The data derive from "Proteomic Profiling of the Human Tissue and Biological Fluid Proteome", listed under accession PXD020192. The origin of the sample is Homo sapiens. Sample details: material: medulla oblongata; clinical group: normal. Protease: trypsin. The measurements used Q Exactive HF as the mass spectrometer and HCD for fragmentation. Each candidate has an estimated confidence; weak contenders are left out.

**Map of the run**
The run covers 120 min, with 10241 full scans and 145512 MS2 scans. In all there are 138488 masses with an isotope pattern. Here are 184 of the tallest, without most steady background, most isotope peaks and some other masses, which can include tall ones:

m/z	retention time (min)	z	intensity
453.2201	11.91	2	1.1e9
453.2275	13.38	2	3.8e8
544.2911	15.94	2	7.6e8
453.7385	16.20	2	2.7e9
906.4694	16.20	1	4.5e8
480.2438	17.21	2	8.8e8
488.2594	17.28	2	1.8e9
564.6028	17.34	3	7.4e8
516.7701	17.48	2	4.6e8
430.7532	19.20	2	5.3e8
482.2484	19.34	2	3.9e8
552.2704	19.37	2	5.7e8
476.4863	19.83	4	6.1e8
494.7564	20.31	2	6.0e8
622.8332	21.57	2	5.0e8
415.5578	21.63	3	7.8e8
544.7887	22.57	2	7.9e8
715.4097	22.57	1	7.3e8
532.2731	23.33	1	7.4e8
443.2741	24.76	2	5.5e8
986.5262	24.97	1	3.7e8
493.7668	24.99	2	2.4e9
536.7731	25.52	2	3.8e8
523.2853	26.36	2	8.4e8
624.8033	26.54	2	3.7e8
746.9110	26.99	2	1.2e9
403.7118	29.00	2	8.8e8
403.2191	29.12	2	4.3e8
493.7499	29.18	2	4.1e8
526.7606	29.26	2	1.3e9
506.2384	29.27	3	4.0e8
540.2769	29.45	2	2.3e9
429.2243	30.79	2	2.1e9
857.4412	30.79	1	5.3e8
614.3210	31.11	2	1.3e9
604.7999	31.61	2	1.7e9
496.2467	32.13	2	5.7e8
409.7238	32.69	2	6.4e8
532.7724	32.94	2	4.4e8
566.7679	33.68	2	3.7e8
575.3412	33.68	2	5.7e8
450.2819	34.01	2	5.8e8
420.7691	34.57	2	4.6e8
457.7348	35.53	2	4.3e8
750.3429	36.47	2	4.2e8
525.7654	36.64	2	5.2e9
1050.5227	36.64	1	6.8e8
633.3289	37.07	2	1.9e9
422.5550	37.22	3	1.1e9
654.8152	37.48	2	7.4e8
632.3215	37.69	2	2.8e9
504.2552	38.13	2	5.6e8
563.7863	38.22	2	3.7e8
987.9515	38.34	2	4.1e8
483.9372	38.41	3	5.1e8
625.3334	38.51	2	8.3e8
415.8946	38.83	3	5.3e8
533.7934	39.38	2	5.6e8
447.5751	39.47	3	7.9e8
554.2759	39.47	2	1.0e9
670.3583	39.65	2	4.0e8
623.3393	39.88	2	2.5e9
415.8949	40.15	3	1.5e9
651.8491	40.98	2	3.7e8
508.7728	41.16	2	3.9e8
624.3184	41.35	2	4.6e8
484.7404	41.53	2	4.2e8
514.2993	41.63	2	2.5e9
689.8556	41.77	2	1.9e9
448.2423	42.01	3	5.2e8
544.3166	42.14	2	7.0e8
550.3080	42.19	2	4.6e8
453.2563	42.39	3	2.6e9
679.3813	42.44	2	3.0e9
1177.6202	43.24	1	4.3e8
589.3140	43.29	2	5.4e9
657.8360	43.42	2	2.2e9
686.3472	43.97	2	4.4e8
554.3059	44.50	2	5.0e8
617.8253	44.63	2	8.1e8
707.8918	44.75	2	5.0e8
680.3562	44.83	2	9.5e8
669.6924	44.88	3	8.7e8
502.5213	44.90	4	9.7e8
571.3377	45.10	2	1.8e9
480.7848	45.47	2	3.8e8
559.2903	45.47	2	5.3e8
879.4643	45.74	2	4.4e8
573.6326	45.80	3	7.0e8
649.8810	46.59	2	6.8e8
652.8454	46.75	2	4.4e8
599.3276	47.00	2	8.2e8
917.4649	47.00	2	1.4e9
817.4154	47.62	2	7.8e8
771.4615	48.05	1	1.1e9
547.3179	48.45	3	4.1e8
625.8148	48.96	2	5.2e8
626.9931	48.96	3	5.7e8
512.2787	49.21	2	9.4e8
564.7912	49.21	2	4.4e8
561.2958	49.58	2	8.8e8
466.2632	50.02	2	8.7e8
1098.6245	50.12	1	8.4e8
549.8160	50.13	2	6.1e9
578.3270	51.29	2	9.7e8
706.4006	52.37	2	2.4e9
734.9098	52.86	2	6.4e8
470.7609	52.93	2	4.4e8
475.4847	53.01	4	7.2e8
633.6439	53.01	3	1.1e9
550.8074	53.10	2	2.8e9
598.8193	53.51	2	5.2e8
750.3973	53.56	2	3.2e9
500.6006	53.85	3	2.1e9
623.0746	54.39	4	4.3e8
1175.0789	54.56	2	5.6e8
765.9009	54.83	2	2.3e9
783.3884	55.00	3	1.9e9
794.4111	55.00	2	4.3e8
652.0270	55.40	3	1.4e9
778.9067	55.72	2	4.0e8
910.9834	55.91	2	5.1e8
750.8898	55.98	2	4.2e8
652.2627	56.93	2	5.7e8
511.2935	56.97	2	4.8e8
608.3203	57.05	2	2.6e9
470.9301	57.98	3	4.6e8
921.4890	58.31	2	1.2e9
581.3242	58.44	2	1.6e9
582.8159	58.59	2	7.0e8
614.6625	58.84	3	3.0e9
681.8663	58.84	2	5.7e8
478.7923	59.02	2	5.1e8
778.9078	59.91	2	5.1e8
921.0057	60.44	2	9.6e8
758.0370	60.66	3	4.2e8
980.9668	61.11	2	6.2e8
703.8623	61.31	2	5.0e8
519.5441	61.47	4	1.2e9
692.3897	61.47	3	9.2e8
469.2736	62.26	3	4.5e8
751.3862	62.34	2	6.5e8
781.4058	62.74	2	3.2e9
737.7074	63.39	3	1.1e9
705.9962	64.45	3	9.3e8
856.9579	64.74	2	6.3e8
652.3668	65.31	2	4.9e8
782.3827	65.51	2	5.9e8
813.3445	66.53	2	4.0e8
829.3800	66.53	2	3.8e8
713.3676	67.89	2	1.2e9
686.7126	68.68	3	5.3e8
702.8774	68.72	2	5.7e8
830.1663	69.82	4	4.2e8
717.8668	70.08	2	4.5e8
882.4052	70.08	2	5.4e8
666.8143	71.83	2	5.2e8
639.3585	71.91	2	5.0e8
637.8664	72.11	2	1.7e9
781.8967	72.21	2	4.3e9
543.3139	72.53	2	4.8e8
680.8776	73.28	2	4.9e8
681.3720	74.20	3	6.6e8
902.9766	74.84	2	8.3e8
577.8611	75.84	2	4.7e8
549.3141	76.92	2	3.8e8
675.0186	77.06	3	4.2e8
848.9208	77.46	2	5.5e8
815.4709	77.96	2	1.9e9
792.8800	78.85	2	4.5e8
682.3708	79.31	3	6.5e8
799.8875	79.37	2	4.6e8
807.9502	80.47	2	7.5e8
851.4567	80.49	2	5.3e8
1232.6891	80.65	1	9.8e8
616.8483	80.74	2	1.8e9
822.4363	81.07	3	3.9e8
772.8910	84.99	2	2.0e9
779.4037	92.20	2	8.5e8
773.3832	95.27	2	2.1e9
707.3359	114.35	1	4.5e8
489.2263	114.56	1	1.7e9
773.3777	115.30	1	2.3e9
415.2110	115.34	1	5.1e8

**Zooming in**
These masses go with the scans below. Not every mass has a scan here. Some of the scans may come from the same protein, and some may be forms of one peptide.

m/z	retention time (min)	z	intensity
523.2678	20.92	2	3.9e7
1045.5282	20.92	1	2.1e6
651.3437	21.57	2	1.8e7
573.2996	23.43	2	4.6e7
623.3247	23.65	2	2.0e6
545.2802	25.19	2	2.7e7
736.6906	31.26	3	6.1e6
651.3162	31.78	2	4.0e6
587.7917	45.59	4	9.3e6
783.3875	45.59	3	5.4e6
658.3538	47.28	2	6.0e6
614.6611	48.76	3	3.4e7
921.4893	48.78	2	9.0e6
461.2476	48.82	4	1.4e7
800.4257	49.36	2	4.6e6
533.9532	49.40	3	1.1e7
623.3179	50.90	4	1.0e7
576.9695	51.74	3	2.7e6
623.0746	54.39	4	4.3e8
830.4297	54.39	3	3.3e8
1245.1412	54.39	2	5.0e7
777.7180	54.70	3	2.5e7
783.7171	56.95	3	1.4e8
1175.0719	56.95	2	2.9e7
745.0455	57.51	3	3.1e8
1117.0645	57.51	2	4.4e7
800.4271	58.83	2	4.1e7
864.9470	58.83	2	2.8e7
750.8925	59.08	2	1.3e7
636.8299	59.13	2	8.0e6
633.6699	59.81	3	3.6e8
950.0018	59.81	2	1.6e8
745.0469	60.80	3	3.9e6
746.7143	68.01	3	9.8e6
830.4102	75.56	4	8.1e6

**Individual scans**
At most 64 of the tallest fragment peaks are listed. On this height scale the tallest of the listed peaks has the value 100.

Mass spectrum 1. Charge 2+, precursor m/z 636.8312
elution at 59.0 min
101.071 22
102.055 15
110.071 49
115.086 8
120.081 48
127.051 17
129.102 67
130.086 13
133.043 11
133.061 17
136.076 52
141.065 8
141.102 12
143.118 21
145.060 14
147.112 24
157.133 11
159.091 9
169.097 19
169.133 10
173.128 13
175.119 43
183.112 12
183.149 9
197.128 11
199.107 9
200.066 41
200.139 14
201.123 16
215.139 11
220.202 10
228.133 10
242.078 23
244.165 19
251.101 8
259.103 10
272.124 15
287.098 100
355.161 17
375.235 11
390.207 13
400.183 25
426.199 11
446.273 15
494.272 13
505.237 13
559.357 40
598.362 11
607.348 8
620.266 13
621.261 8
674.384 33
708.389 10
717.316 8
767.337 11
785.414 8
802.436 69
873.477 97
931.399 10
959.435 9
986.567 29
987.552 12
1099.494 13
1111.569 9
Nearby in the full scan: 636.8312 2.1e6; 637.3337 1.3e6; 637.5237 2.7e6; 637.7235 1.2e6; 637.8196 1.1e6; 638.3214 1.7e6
Assigned peaks: 101.071 is immonium Q, 145.060 is a1, 175.119 is y1, 259.103 is a2, 287.098 is b2, 375.235 is y3, 400.183 is b3, 446.273 is y4, 559.357 is y5, 674.384 is y6, 785.414 is y7-NH3, 802.436 is y7, 873.477 is y8, 986.567 is y9
Candidate peptides:
1. [Carbamidomethyl]-DNLAQDLATVR (prob. 0.70)

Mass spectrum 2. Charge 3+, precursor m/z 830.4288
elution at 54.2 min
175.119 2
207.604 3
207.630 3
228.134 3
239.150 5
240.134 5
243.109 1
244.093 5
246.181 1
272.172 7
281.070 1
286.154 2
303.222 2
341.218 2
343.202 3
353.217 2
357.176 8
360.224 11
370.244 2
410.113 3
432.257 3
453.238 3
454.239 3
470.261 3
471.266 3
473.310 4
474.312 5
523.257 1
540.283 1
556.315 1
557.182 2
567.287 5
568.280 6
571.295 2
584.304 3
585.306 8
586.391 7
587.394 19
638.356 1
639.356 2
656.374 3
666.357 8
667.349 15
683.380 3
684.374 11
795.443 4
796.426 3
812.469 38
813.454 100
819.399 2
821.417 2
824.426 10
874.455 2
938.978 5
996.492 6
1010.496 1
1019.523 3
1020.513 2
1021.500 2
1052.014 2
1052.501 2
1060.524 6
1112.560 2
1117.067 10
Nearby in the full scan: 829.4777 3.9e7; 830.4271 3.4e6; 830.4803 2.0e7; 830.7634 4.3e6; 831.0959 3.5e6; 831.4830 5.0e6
Assigned peaks: 175.119 is y1, 239.150 is b2-H2O, 240.134 is b2-NH3, 353.217 is b3-NH3, 370.244 is b3, 821.417 is y7, 824.426 is precursor-H2O+++, 874.455 is y15++, 938.978 is y16++, 996.492 is y17++, 1021.500 is y9, 1052.014 is y18-NH3++, 1060.524 is y18++, 1117.067 is y19++
Candidate peptides:
1. QKLQDETNLRLEAENNLAAYR (prob. 0.90)

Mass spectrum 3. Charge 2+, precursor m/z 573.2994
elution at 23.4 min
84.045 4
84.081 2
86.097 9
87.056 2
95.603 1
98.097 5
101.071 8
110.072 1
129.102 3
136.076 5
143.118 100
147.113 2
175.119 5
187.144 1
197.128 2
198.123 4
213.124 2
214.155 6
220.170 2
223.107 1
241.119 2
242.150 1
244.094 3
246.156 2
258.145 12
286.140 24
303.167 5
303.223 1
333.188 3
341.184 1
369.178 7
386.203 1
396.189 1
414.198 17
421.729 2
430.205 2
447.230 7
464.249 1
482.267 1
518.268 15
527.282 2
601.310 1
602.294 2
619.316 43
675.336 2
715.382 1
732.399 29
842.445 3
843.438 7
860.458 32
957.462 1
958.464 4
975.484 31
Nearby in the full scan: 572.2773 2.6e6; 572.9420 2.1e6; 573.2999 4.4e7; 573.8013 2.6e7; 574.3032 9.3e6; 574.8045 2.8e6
Assigned peaks: 84.045 is immonium Q-NH3, 86.097 is immonium L/I, 87.056 is immonium N, 101.071 is immonium Q, 143.118 is a1, 175.119 is y1, 214.155 is QL-CO internal, 242.150 is QL internal, 244.094 is DQ internal, 246.156 is y2, 258.145 is a2, 286.140 is b2, 333.188 is y3, 386.203 is a3, 396.189 is b3-H2O, 414.198 is b3, 421.729 is y8-H2O++, 430.205 is y4-NH3, 447.230 is y4, 518.268 is y5, 527.282 is b4, 601.310 is y6-H2O, 602.294 is y6-NH3, 619.316 is y6, 732.399 is y7, 842.445 is y8-H2O, 843.438 is y8-NH3, 860.458 is y8, 958.464 is y9-NH3, 975.484 is y9
Candidate peptides:
1. [Carbamidomethyl]-LDQLTANSAR (prob. 0.80)

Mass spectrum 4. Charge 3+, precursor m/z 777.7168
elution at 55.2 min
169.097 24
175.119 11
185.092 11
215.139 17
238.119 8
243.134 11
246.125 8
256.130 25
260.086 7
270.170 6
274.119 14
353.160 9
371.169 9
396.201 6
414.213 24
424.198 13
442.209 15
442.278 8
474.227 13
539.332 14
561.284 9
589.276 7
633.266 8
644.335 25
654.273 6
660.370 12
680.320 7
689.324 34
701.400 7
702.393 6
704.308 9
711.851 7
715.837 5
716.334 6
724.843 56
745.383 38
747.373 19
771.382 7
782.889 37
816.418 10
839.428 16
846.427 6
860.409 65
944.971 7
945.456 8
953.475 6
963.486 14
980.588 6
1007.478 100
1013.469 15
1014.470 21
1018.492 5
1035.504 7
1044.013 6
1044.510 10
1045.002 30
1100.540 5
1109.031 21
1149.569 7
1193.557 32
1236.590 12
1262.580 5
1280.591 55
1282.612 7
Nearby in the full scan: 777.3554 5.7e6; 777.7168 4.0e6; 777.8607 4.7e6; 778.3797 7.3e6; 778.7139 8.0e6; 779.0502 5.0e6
Assigned peaks: 175.119 is y1, 215.139 is a2, 243.134 is b2, 442.278 is y4-H2O, 654.273 is b6, 660.370 is y6, 711.851 is y12++, 747.373 is y13++, 782.889 is y14++, 839.428 is y15++, 846.427 is y8, 1045.002 is y19++
Candidate peptides:
1. LEAENN[Ammonia-loss]LAAYRQEADEATLAR (prob. 0.20)
2. LEAEN[Ammonia-loss]NLAAYRQEADEATLAR (prob. 0.20)

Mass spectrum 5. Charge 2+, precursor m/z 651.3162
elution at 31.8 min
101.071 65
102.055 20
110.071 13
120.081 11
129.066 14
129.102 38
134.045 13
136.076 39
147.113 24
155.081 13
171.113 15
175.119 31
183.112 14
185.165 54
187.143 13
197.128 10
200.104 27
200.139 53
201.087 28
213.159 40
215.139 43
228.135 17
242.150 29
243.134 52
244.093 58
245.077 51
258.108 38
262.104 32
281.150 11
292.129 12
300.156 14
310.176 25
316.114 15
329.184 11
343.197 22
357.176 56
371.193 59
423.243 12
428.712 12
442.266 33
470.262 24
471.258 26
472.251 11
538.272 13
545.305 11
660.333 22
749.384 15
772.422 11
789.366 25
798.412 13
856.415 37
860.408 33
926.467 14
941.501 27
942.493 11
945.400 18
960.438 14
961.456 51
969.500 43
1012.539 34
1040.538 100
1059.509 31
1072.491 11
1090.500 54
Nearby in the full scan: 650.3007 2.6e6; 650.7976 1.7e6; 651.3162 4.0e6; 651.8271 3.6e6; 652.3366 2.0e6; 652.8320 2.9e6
Assigned peaks: 101.071 is immonium Q, 102.055 is immonium E, 134.045 is y1, 215.139 is a2, 243.134 is b2, 244.093 is y2-H2O, 245.077 is y2-NH3, 262.104 is y2, 316.114 is y3-NH3, 428.712 is b7++, 856.415 is b7, 941.501 is a8, 960.438 is y8, 969.500 is b8, 1012.539 is a9, 1040.538 is b9, 1059.509 is y9
Candidate peptides:
1. LEVERDNLAQD (prob. 0.99)

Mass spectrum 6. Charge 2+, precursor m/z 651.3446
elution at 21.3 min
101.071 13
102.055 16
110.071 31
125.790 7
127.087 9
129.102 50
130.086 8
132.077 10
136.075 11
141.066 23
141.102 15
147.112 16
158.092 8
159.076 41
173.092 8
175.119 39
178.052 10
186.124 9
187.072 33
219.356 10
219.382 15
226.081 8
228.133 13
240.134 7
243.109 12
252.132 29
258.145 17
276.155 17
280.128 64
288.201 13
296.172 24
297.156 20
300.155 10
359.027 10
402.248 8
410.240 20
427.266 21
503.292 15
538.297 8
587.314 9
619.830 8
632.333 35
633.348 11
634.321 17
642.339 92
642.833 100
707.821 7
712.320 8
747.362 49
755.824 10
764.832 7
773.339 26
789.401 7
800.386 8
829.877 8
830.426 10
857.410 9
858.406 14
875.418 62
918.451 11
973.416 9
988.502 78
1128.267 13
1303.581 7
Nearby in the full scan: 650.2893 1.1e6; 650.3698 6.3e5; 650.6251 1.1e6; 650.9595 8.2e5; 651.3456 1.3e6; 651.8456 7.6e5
Assigned peaks: 101.071 is a1, 102.055 is immonium E, 158.092 is y1-NH3, 175.119 is y1, 228.133 is NL internal, 288.201 is y2, 296.172 is b2-H2O, 297.156 is b2-NH3, 402.248 is y3, 410.240 is b3-NH3, 427.266 is b3, 503.292 is y4, 538.297 is b4-NH3, 587.314 is y9++, 632.333 is y5, 642.339 is precursor-H2O++, 642.833 is precursor-NH3++, 747.362 is y6, 857.410 is y7-H2O, 875.418 is y7, 988.502 is y8
Candidate peptides:
1. QK[Carbamidomethyl]LQDETNLR (prob. 0.65)
2. [Carbamidomethyl]-QKLQDETNLR (prob. 0.25)

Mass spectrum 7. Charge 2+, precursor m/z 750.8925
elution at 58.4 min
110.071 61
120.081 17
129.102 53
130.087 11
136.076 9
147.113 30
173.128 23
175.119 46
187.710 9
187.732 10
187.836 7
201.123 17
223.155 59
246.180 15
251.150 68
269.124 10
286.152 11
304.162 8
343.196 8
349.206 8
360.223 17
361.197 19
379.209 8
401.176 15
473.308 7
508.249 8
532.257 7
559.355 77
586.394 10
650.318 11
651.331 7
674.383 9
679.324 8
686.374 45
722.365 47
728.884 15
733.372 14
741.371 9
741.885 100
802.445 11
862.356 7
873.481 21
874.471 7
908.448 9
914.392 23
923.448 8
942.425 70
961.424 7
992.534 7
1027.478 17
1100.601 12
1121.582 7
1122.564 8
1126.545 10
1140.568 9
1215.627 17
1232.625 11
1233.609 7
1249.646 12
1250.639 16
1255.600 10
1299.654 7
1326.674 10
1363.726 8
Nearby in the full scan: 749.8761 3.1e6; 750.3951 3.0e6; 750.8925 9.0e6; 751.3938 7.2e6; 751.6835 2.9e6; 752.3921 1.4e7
Assigned peaks: 175.119 is y1, 269.124 is b2-NH3, 286.152 is b2, 401.176 is b3, 559.355 is y5, 674.383 is y6, 686.374 is y12++, 741.885 is precursor-H2O++, 802.445 is y7, 873.481 is y8, 942.425 is b8, 1100.601 is y10, 1126.545 is b10, 1215.627 is y11, 1326.674 is b12
Candidate peptides:
1. ERDNLAQDLATVR (prob. 0.99)
Probable second peptide in the scan: HLQEYQDLLNVK, charge 2, m/z 750.40; its peaks: 147.113 is y1, 246.180 is y2, 251.150 is b2, 360.223 is y3, 379.209 is b3, 473.308 is y4, 508.249 is b4, 586.394 is y5, 992.534 is y8, 1027.478 is b8, 1121.582 is y9, 1140.568 is b9, 1249.646 is y10

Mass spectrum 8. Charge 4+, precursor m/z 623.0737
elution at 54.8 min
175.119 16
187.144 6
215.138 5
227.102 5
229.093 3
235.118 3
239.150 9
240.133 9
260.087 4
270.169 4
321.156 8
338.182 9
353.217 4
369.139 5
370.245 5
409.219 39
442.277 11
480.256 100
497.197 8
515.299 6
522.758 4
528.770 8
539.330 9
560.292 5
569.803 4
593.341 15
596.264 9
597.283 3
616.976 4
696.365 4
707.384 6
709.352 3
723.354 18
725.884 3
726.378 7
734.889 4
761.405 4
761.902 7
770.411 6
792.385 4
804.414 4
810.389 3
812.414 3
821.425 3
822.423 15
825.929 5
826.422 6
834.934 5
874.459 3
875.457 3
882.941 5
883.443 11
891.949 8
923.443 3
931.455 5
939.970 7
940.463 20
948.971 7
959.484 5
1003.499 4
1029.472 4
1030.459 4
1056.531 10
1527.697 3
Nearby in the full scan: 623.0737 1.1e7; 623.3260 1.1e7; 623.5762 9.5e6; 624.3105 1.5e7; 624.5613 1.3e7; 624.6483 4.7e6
The same neutral mass as scan 2, in a different charge state. Recurring here: scan 2's b3, y1, y7 and y15++.
Assigned peaks: 175.119 is y1, 229.093 is NN internal, 239.150 is b2-H2O, 240.133 is b2-NH3, 321.156 is y2-NH3, 338.182 is y2, 353.217 is b3-NH3, 370.245 is b3, 409.219 is y3, 480.256 is y4, 593.341 is y5, 707.384 is y6, 725.884 is b12-H2O++, 726.378 is b12-NH3++, 734.889 is b12++, 761.405 is b13-H2O++, 761.902 is b13-NH3++, 770.411 is b13++, 821.425 is y7, 825.929 is b14-H2O++, 826.422 is b14-NH3++, 834.934 is b14++, 874.459 is y15++, 882.941 is b15-H2O++, 883.443 is b15-NH3++, 891.949 is b15++, 939.970 is b16-H2O++, 940.463 is b16-NH3++, 948.971 is b16++, 1003.499 is y9-H2O
Candidate peptides:
1. QKLQDETNLRLEAENNLAAYR (prob. 0.99)

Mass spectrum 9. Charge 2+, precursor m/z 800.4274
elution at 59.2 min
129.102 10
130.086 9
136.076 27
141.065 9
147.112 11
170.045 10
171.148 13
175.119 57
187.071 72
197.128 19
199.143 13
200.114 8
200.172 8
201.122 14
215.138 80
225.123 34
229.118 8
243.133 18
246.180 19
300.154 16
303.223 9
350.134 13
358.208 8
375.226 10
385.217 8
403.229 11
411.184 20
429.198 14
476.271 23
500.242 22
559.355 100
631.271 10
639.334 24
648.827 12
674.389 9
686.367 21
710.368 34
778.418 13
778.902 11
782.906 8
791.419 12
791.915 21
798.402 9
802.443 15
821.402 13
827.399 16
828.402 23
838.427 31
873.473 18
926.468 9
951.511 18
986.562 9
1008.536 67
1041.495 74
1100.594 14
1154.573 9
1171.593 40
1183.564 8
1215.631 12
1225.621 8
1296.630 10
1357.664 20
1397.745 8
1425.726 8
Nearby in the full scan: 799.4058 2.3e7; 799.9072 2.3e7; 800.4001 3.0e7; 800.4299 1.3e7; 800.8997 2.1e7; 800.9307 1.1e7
Against scan 7, the neutral mass is about 99.07 Da heavier. The peaks in common include that scan's y1, y5, y6, y7, y8, y10, y11 and y12++. Moved by the same mass: that scan's b2 to 385.217 (b3 here), b3 to 500.242 (b4 here), b8 to 1041.495 (b9 here), b10 to 1225.621 (b11 here), b12 to 1425.726 (b13 here).
Assigned peaks: 175.119 is y1, 201.122 is a2, 229.118 is b2, 300.154 is DLA internal, 358.208 is y3-NH3, 385.217 is b3, 500.242 is b4, 559.355 is y5, 674.389 is y6, 686.367 is y12++, 791.419 is precursor-H2O++, 791.915 is precursor-NH3++, 798.402 is b7, 802.443 is y7, 873.473 is y8, 926.468 is b8, 986.562 is y9, 1041.495 is b9, 1100.594 is y10, 1154.573 is b10, 1215.631 is y11, 1225.621 is b11, 1425.726 is b13
Candidate peptides:
1. VERDNLAQDLATVR (prob. 0.99)

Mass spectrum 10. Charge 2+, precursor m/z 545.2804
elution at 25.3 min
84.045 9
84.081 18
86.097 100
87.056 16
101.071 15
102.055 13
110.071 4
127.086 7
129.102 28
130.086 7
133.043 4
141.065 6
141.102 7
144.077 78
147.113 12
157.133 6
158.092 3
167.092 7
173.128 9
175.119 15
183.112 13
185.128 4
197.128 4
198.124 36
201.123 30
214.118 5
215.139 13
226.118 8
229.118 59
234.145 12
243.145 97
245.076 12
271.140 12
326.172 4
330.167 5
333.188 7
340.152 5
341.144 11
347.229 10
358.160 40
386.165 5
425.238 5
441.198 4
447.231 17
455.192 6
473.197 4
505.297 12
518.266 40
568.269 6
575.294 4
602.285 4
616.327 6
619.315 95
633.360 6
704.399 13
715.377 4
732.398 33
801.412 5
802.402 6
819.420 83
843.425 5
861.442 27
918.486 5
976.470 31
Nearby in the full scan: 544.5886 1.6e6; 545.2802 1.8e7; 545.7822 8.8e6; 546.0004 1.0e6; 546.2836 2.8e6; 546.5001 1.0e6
Assigned peaks: 86.097 is immonium L/I, 87.056 is immonium N, 158.092 is y1-NH3, 175.119 is y1, 197.128 is LT-H2O internal, 201.123 is a2, 215.139 is LT internal, 229.118 is b2, 245.076 is DQ[Deamidated] internal, 330.167 is a3, 333.188 is y3, 340.152 is b3-H2O, 358.160 is b3, 447.231 is y4, 518.266 is y5, 602.285 is y6-NH3, 619.315 is y6, 715.377 is y7-NH3, 732.398 is y7, 843.425 is y8-H2O, 861.442 is y8, 976.470 is y9
Candidate peptides:
1. LDQ[Deamidated]LTANSAR (prob. 0.99)

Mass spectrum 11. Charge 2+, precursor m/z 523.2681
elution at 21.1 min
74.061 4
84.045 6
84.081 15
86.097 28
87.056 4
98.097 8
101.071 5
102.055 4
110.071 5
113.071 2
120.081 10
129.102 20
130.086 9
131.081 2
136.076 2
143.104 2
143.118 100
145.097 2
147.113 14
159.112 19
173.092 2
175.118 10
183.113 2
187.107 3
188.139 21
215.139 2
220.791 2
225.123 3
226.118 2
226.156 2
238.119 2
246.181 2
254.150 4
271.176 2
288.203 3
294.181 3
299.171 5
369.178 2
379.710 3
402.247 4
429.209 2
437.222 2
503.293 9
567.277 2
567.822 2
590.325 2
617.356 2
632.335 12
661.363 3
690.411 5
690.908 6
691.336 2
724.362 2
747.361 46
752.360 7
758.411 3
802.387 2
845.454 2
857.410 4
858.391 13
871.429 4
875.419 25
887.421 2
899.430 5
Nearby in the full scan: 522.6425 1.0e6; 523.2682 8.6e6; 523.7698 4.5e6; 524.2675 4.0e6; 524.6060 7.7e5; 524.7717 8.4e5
Assigned peaks: 74.061 is immonium T, 84.045 is immonium E-H2O, 86.097 is immonium L/I, 87.056 is immonium N, 101.071 is immonium Q, 102.055 is immonium E, 143.118 is a1, 175.118 is y1, 271.176 is a2, 288.203 is y2, 299.171 is b2, 402.247 is y3, 429.209 is y7-H2O++, 503.293 is y4, 632.335 is y5, 747.361 is y6, 857.410 is y7-H2O, 858.391 is y7-NH3, 875.419 is y7
Candidate peptides:
1. [Carbamidomethyl]-LQDETNLR (prob. 0.90)

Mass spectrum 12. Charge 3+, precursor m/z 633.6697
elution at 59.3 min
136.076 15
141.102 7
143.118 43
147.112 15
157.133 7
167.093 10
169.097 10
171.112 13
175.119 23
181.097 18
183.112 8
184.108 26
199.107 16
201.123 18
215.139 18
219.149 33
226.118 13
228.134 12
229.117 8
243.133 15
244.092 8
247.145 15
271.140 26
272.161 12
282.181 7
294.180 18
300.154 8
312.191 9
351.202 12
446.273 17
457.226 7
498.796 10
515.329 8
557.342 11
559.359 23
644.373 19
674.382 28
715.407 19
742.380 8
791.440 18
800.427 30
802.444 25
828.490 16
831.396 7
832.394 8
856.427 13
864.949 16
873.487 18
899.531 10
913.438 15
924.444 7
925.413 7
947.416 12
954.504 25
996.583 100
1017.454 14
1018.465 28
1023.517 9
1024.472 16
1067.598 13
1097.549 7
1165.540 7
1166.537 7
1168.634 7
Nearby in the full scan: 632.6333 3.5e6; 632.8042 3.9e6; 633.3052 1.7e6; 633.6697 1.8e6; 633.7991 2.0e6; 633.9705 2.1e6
Compared with scan 9, the neutral mass is about 299.15 Da heavier. The peaks in common include scan 9's y1, y5, y6, y7 and y8. Shifted by that mass: scan 9's b7 to 1097.549 (b9 here).
Assigned peaks: 143.118 is a1, 171.112 is b1, 175.119 is y1, 272.161 is a2, 300.154 is b2, 446.273 is y4, 457.226 is b7++, 559.359 is y5, 674.382 is y6, 742.380 is y13-NH3++, 800.427 is y14++, 802.444 is y7, 856.427 is y15-NH3++, 864.949 is y15++, 873.487 is y8, 913.438 is b7, 1097.549 is b9
Candidate peptides:
1. [Carbamidomethyl]-LEVERDNLAQDLATVR (prob. 0.85)

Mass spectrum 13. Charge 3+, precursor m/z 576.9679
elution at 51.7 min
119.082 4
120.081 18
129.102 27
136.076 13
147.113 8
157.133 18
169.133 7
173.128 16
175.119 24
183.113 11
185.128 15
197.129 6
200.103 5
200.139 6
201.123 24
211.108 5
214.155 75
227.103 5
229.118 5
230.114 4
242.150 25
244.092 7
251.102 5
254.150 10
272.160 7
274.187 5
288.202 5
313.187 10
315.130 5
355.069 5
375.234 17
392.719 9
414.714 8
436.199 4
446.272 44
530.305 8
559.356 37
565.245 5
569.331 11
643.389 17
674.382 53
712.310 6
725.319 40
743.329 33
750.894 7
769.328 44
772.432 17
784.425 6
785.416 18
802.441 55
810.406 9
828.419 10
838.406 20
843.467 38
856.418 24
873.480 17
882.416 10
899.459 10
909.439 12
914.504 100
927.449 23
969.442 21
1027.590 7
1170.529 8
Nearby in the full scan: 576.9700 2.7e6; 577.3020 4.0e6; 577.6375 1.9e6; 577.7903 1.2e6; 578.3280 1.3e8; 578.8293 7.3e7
Against scan 9, this peptide measures about 129.04 Da heavier. The peaks in common include scan 9's y1, y5, y6, y7 and y8. Moved by the same mass, divided by the ion's charge: scan 9's b7 to 927.449 (b8 here), b9 to 1170.529 (b10 here), y12++ to 750.894 (y13++ here).
Assigned peaks: 157.133 is LA-CO internal, 175.119 is y1, 185.128 is LA internal, 200.103 is AQ internal, 201.123 is a2, 211.108 is b2-H2O, 229.118 is b2, 244.092 is QD internal, 254.150 is ATV-H2O internal, 272.160 is ATV internal, 274.187 is y2, 313.187 is LAQ internal, 315.130 is AQD internal, 375.234 is y3, 392.719 is y7-H2O++, 446.272 is y4, 559.356 is y5, 674.382 is y6, 725.319 is b6-H2O, 743.329 is b6, 750.894 is y13++, 784.425 is y7-H2O, 785.416 is y7-NH3, 802.441 is y7, 828.419 is a7, 838.406 is b7-H2O, 856.418 is b7, 873.480 is y8, 899.459 is a8, 909.439 is b8-H2O, 927.449 is b8, 1170.529 is b10
Candidate peptides:
1. EVERDNLAQDLATVR (prob. 0.99)

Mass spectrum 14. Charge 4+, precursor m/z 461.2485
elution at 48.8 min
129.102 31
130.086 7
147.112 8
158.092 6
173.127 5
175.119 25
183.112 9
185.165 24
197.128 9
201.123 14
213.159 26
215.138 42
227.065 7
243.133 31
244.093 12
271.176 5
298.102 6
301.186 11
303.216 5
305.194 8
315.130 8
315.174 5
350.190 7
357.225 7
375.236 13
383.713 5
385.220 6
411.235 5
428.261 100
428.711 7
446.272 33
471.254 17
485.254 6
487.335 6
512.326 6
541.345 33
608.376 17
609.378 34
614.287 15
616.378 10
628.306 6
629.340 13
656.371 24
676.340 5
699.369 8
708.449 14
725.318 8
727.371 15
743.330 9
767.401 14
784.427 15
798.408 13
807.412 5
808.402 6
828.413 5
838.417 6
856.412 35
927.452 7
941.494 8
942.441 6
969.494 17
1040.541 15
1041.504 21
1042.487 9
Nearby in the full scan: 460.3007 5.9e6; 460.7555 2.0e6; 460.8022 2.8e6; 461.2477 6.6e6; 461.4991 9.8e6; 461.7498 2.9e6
Against scan 12, the neutral mass is about 57.02 Da lighter. Shared peaks include scan 12's y1 and y4. Moved by the same mass, divided by the ion's charge: scan 12's b2 to 243.133, b7 to 856.412, b7++ to 428.711, b9 to 1040.541.
Assigned peaks: 158.092 is y1-NH3, 173.127 is TV-CO internal, 175.119 is y1, 183.112 is TV-H2O internal, 201.123 is TV internal, 215.138 is a2, 243.133 is b2, 244.093 is QD internal, 271.176 is y5-H2O++, 315.130 is AQD internal, 357.225 is y3-H2O, 375.236 is y3, 385.220 is VER internal, 428.261 is y4-H2O, 428.711 is b7++, 446.272 is y4, 485.254 is b8++, 541.345 is y5-H2O, 656.371 is y6-H2O, 784.427 is y7-H2O, 838.417 is b7-H2O, 856.412 is b7, 969.494 is b8, 1040.541 is b9
Candidate peptides:
1. LEVERDNLAQDLATVR (prob. 0.99)

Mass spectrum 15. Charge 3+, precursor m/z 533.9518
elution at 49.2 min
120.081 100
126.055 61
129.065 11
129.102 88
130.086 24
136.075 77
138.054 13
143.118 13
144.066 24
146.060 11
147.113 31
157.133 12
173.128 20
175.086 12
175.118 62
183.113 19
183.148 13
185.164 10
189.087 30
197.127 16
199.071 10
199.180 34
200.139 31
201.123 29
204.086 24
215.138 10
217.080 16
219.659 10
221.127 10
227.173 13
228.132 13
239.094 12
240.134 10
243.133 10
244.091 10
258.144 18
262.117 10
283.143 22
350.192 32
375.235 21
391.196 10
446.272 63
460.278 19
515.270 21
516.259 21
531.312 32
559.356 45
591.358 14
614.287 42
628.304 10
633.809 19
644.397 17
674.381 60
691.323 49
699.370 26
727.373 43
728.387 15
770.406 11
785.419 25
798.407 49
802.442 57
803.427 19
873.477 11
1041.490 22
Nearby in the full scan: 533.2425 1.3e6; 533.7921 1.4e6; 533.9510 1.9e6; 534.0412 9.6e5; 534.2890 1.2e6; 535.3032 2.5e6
The same neutral mass as scan 9, in a different charge state, but 10 min earlier. Recurring here: scan 9's b7, b9, y1, y5, y6, y7 and y8.
Assigned peaks: 175.118 is y1, 201.123 is a2, 375.235 is y3, 391.196 is b7-NH3++, 446.272 is y4, 559.356 is y5, 614.287 is b5, 674.381 is y6, 727.373 is b6, 785.419 is y7-NH3, 798.407 is b7, 802.442 is y7, 873.477 is y8, 1041.490 is b9
Candidate peptides:
1. VERDNLAQDLATVR (prob. 0.99)

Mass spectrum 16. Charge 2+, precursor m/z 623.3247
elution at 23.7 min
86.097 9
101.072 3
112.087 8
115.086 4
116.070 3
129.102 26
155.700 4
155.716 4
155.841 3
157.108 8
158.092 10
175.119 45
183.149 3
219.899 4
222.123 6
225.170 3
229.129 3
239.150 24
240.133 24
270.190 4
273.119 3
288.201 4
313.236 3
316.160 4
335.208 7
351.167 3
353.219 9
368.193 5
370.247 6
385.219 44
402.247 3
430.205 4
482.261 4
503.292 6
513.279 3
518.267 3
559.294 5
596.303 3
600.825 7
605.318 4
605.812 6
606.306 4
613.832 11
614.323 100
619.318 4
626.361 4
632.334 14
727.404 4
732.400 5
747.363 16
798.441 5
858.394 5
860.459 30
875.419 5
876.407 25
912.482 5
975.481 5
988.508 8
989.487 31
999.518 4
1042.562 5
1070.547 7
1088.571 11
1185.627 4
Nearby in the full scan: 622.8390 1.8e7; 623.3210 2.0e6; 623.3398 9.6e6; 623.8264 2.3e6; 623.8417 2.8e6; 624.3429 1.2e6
Against scan 11, this peptide measures about 200.11 Da heavier. Shared peaks include that scan's y1, y2, y3, y4, y5 and y6.
Assigned peaks: 86.097 is immonium L/I, 101.072 is a1, 112.087 is immonium R-NH3, 157.108 is y1-H2O, 158.092 is y1-NH3, 175.119 is y1, 239.150 is b2-H2O, 240.133 is b2-NH3, 270.190 is y2-H2O, 288.201 is y2, 353.219 is b3-NH3, 370.247 is b3, 385.219 is y3-NH3, 402.247 is y3, 482.261 is b4-NH3, 503.292 is y4, 559.294 is y9++, 596.303 is b5-H2O, 614.323 is b5, 632.334 is y5, 747.363 is y6, 858.394 is y7-H2O, 876.407 is y7, 989.487 is y8
Candidate peptides:
1. QKLQ[Deamidated]DETNLR (prob. 0.99)

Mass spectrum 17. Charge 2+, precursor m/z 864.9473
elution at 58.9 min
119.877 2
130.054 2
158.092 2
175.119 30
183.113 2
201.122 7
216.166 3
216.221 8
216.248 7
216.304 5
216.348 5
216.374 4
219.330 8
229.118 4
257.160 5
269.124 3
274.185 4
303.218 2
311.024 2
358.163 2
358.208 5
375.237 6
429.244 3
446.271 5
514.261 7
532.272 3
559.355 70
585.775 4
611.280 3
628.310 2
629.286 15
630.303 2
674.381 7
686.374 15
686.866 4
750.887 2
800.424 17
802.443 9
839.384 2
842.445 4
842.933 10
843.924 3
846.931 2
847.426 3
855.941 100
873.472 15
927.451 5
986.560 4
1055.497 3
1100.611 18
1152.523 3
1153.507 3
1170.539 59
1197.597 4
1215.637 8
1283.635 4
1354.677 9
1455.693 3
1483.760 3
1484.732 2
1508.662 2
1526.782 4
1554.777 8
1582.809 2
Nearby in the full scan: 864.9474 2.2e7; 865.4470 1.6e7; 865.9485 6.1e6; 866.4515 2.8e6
Same neutral mass as scan 13, in a different charge state, but 7 min later. The peaks in common include that scan's y2, y3, y4, y5, y6, y7, y8 and y13++.
Assigned peaks: 158.092 is y1-NH3, 175.119 is y1, 201.122 is a2, 229.118 is b2, 257.160 is y2-NH3, 274.185 is y2, 358.163 is b3, 358.208 is y3-NH3, 375.237 is y3, 429.244 is y4-NH3, 446.271 is y4, 514.261 is b4, 559.355 is y5, 585.775 is b10++, 611.280 is b5-H2O, 629.286 is b5, 674.381 is y6, 686.374 is y12++, 750.887 is y13++, 800.424 is y14++, 802.443 is y7, 839.384 is b7-NH3, 855.941 is precursor-H2O++, 873.472 is y8, 927.451 is b8, 986.560 is y9, 1055.497 is b9, 1100.611 is y10, 1152.523 is b10-H2O, 1153.507 is b10-NH3, 1170.539 is b10, 1215.637 is y11, 1283.635 is b11, 1354.677 is b12, 1455.693 is b13, 1483.760 is y13-NH3, 1526.782 is a14, 1554.777 is b14, 1582.809 is y14-NH3
Candidate peptides:
1. EVERDNLAQDLATVR (prob. 0.99)

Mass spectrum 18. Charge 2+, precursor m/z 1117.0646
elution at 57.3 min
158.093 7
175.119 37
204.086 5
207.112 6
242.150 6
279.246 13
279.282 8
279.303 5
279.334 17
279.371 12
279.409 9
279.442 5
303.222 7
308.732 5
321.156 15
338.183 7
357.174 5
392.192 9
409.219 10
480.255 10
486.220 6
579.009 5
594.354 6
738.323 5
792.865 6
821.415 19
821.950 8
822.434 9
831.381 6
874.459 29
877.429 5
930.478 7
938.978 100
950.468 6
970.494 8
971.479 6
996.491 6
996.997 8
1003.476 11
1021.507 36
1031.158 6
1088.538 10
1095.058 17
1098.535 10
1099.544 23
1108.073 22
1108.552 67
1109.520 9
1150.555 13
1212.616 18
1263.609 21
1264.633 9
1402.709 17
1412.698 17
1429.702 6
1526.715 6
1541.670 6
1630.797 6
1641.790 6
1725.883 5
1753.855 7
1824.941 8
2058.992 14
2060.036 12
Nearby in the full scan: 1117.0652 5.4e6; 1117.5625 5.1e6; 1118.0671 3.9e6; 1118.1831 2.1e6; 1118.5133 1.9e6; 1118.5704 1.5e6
Relative to scan 2, the neutral mass is about 256.15 Da lighter. Recurring here: that scan's y1, y7, y9, y15++, y16++ and y17++.
Assigned peaks: 158.093 is y1-NH3, 175.119 is y1, 242.150 is b2, 321.156 is y2-NH3, 338.183 is y2, 357.174 is b3, 392.192 is y3-NH3, 409.219 is y3, 480.255 is y4, 486.220 is b4, 821.415 is y7, 874.459 is y15++, 877.429 is b15++, 930.478 is y16-NH3++, 938.978 is y16++, 950.468 is y8, 970.494 is b8, 996.491 is y17++, 996.997 is y17++ iso1, 1003.476 is y9-H2O, 1021.507 is y9, 1108.073 is precursor-H2O++, 1108.552 is precursor-NH3++, 1150.555 is y10, 1212.616 is b10, 1263.609 is y11, 1402.709 is y12-NH3, 1412.698 is b12, 1526.715 is b13, 1725.883 is a15, 1753.855 is b15, 1824.941 is b16, 2058.992 is b18
Candidate peptides:
1. LQDETNLRLEAENNLAAYR (prob. 0.99)

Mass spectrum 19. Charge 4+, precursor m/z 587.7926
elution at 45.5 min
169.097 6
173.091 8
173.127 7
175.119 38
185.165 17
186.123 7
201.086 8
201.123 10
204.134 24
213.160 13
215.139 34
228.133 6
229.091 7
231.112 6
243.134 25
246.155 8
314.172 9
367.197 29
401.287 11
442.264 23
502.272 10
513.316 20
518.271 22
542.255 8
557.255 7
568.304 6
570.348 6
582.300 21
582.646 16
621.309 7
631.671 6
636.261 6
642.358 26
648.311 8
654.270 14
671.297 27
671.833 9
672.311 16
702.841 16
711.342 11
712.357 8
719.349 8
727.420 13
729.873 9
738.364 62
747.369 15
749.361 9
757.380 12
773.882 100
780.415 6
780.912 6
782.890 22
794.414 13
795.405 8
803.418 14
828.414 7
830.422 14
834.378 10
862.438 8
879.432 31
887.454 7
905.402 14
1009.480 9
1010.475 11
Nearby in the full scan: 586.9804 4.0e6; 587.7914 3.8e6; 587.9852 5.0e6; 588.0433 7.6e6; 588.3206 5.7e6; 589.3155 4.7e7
Assigned peaks: 173.091 is AT internal, 175.119 is y1, 201.086 is EA internal, 215.139 is a2, 228.133 is NL internal, 229.091 is NN internal, 243.134 is b2, 246.155 is y2, 314.172 is b3, 513.316 is y5-H2O, 557.255 is b5, 621.309 is y11-H2O++, 642.358 is y6-H2O, 654.270 is b6-NH3, 671.297 is b6, 702.841 is y12-H2O++, 738.364 is y13-H2O++, 747.369 is y13++, 757.380 is y7-H2O, 773.882 is y14-H2O++, 782.890 is y14++, 828.414 is y8-H2O, 830.422 is y15-H2O++, 887.454 is y16-H2O++, 1009.480 is y18-NH3++
Candidate peptides:
1. LEAENNLAAYRQEADEATLAR (prob. 0.90)

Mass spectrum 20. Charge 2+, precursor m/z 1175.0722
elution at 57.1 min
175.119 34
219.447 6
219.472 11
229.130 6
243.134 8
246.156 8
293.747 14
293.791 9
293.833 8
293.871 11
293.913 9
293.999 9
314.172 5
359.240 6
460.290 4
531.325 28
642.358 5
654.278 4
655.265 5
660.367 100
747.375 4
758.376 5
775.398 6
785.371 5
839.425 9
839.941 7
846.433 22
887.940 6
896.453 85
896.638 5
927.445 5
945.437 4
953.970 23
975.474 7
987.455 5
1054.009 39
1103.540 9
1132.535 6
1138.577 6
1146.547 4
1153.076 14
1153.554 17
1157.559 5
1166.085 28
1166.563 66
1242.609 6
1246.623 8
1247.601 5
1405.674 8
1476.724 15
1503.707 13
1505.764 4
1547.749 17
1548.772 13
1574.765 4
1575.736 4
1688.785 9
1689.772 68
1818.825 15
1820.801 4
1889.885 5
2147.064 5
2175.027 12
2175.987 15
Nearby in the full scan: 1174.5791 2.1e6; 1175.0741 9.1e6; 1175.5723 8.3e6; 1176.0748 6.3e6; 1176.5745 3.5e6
Relative to scan 19, this peptide measures about 0.99 Da heavier. Recurring here: scan 19's b2, b3, y1, y2 and y13++.
Assigned peaks: 175.119 is y1, 229.130 is y2-NH3, 243.134 is b2, 246.156 is y2, 314.172 is b3, 359.240 is y3, 460.290 is y4, 531.325 is y5, 642.358 is y6-H2O, 654.278 is b6-H2O, 655.265 is b6-NH3, 660.367 is y6, 747.375 is y13++, 758.376 is y7-NH3, 775.398 is y7, 785.371 is b7, 839.425 is y15++, 846.433 is y8, 887.940 is y16-NH3++, 896.453 is y16++, 927.445 is b9, 945.437 is b17++, 953.970 is y17++, 975.474 is y9, 987.455 is b18-NH3++, 1054.009 is y19++, 1103.540 is y10, 1166.085 is precursor-H2O++, 1166.563 is precursor-NH3++, 1242.609 is y11-NH3, 1246.623 is b11, 1405.674 is y12-NH3, 1476.724 is y13-NH3, 1503.707 is b13, 1547.749 is y14-NH3, 1574.765 is b14, 1689.772 is b15, 1818.825 is b16, 1889.885 is b17, 2175.027 is b20
Candidate peptides:
1. LEAEN[Deamidated]NLAAYRQEADEATLAR (prob. 0.95)

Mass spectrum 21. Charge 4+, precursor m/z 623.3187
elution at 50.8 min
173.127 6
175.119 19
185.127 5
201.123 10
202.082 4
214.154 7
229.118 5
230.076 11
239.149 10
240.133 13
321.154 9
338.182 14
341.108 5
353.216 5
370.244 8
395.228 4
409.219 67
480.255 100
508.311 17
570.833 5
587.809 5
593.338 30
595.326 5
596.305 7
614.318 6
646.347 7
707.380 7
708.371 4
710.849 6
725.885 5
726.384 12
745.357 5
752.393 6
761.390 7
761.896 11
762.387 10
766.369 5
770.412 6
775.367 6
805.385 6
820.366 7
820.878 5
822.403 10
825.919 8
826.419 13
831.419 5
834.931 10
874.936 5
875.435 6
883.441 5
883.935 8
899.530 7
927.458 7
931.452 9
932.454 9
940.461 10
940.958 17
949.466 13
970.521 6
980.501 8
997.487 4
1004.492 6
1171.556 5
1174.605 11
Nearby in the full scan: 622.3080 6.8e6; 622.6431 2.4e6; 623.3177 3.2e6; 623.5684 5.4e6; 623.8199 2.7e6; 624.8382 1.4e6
Compared with scan 8, the neutral mass is about 0.98 Da heavier. Shared peaks include that scan's b3, b13++, b14++, y1, y2, y3, y4 and y5. Shifted by that mass, divided by the ion's charge: that scan's b16++ to 949.466, y6 to 708.371, y7 to 822.403, y15++ to 874.936.
Assigned peaks: 175.119 is y1, 185.127 is LA internal, 201.123 is N[Deamidated]L-CO internal, 202.082 is NN[Deamidated]-CO internal, 229.118 is N[Deamidated]L internal, 230.076 is NN[Deamidated] internal, 239.149 is b2-H2O, 240.133 is b2-NH3, 321.154 is y2-NH3, 338.182 is y2, 353.216 is b3-NH3, 370.244 is b3, 409.219 is y3, 480.255 is y4, 593.338 is y5, 595.326 is b5-H2O, 596.305 is b5-NH3, 708.371 is y6, 725.885 is b12-H2O++, 726.384 is b12-NH3++, 761.896 is b13-NH3++, 770.412 is b13++, 805.385 is y7-NH3, 822.403 is y7, 825.919 is b14-H2O++, 826.419 is b14-NH3++, 834.931 is b14++, 874.936 is y15++, 875.435 is y15++ iso1, 883.441 is b15-NH3++, 883.935 is b15-NH3++ iso1, 940.461 is b16-H2O++, 940.958 is b16-NH3++, 949.466 is b16++, 997.487 is b17-NH3++, 1004.492 is y9-H2O
Candidate peptides:
1. QKLQDETNLRLEAENN[Deamidated]LAAYR (prob. 0.55)
2. QKLQDETNLRLEAEN[Deamidated]NLAAYR (prob. 0.40)

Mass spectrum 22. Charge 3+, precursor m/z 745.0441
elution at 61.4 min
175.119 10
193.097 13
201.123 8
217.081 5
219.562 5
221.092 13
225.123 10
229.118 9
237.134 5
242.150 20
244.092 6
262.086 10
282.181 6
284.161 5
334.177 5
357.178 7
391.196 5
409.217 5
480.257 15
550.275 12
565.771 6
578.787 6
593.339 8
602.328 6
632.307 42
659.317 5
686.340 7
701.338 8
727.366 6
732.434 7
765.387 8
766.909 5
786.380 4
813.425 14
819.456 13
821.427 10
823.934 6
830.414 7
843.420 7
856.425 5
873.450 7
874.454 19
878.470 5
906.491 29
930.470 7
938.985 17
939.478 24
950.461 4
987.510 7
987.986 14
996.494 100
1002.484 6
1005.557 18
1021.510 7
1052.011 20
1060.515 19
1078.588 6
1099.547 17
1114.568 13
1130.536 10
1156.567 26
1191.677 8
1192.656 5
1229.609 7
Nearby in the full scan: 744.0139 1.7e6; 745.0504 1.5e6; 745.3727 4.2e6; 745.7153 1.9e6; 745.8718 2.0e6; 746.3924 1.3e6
Same neutral mass as scan 18, in a different charge state, but 4 min later. Shared peaks include that scan's y3, y4, y7, y8, y9, y15++, y16++ and y17++.
Assigned peaks: 175.119 is y1, 225.123 is b2-NH3, 242.150 is b2, 244.092 is QD internal, 357.178 is b3, 409.217 is y3, 480.257 is y4, 593.339 is y5, 766.909 is y13++, 821.427 is y7, 823.934 is y14++, 874.454 is y15++, 930.470 is y16-NH3++, 938.985 is y16++, 939.478 is b17-H2O++, 950.461 is y8, 987.986 is y17-NH3++, 996.494 is y17++, 1021.510 is y9, 1052.011 is y18-NH3++, 1060.515 is y18++
Candidate peptides:
1. LQDETNLRLEAENNLAAYR (prob. 0.99)

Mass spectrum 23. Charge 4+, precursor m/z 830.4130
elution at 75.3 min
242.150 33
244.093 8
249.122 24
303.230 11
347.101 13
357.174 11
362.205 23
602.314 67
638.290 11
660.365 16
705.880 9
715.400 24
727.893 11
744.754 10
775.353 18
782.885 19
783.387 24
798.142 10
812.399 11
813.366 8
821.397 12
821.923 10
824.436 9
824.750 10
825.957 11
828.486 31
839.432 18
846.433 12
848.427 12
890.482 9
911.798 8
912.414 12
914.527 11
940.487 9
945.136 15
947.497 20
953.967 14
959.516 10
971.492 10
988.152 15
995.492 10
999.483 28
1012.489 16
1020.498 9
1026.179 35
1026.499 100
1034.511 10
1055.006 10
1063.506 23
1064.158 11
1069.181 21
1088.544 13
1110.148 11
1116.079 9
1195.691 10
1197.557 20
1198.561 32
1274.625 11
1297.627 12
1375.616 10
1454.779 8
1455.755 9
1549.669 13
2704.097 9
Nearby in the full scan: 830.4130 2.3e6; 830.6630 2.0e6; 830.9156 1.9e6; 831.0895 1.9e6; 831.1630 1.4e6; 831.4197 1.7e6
Compared with scan 20, the neutral mass is about 969.49 Da heavier. The peaks in common include that scan's y6, y8, y15++ and y17++.
Assigned peaks: 242.150 is b2, 357.174 is b3, 660.365 is y6, 782.885 is y14++, 783.387 is y14++ iso1, 821.397 is b14++, 839.432 is y15++, 846.433 is y8, 945.136 is y25+++, 953.967 is y17++, 988.152 is y26+++, 1026.499 is y27+++, 1069.181 is y28+++
Candidate peptides:
1. LQDETNLRLEAENN[Deamidated]LAAYRQEADEATLAR (prob. 0.55)
2. LQDETNLRLEAEN[Deamidated]NLAAYRQEADEATLAR (prob. 0.25)
3. LQDETN[Deamidated]LRLEAENNLAAYRQEADEATLAR (prob. 0.05)

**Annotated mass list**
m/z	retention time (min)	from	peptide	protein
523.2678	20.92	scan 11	[Carbamidomethyl]-LQDETNLR	GFAP
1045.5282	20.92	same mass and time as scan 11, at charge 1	[Carbamidomethyl]-LQDETNLR	GFAP
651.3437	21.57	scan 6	QK[Carbamidomethyl]LQDETNLR (site uncertain)	GFAP
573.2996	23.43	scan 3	[Carbamidomethyl]-LDQLTANSAR (uncertain)	GFAP, if the peptide is right
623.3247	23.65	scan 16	QKLQ[Deamidated]DETNLR	GFAP
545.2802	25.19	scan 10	LDQ[Deamidated]LTANSAR	GFAP
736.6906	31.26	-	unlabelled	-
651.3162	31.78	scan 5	LEVERDNLAQD	GFAP
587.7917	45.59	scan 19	LEAENNLAAYRQEADEATLAR	GFAP
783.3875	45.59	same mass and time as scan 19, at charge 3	LEAENNLAAYRQEADEATLAR	GFAP
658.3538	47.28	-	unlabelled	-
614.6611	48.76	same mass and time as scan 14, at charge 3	LEVERDNLAQDLATVR	GFAP
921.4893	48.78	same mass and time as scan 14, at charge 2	LEVERDNLAQDLATVR	GFAP
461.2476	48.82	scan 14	LEVERDNLAQDLATVR	GFAP
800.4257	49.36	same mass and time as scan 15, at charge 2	VERDNLAQDLATVR	GFAP
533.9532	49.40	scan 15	VERDNLAQDLATVR	GFAP
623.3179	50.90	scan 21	QKLQDETNLRLEAENN[Deamidated]LAAYR (site uncertain)	GFAP
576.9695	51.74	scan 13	EVERDNLAQDLATVR	GFAP
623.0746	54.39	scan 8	QKLQDETNLRLEAENNLAAYR	GFAP
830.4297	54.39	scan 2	QKLQDETNLRLEAENNLAAYR	GFAP
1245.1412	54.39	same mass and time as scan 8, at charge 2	QKLQDETNLRLEAENNLAAYR	GFAP
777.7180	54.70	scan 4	LEAENN[Ammonia-loss]LAAYRQEADEATLAR (only a guess)	GFAP, if the peptide is right
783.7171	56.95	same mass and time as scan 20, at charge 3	LEAEN[Deamidated]NLAAYRQEADEATLAR	GFAP
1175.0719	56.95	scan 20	LEAEN[Deamidated]NLAAYRQEADEATLAR	GFAP
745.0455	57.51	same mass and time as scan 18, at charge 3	LQDETNLRLEAENNLAAYR	GFAP
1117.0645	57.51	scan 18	LQDETNLRLEAENNLAAYR	GFAP
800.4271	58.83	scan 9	VERDNLAQDLATVR	GFAP
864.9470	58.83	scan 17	EVERDNLAQDLATVR	GFAP
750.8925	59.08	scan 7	ERDNLAQDLATVR	GFAP
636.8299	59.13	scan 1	[Carbamidomethyl]-DNLAQDLATVR (uncertain)	GFAP, if the peptide is right
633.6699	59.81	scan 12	[Carbamidomethyl]-LEVERDNLAQDLATVR	GFAP
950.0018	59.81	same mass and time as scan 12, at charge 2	[Carbamidomethyl]-LEVERDNLAQDLATVR	GFAP
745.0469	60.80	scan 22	LQDETNLRLEAENNLAAYR	GFAP
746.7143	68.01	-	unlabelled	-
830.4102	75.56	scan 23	LQDETNLRLEAENN[Deamidated]LAAYRQEADEATLAR (site uncertain)	GFAP

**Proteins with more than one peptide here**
- Scans 2, 5, 6, 7, 8, 9, 10, 11, 12, 13, 14, 15, 16, 17, 18, 19, 20, 21, 22 and 23: 12 peptides of Glial fibrillary acidic protein (GFAP, P14136). These scans cover residues 127-183 of its 432 residues. Scans 1, 3 and 4 may belong here too.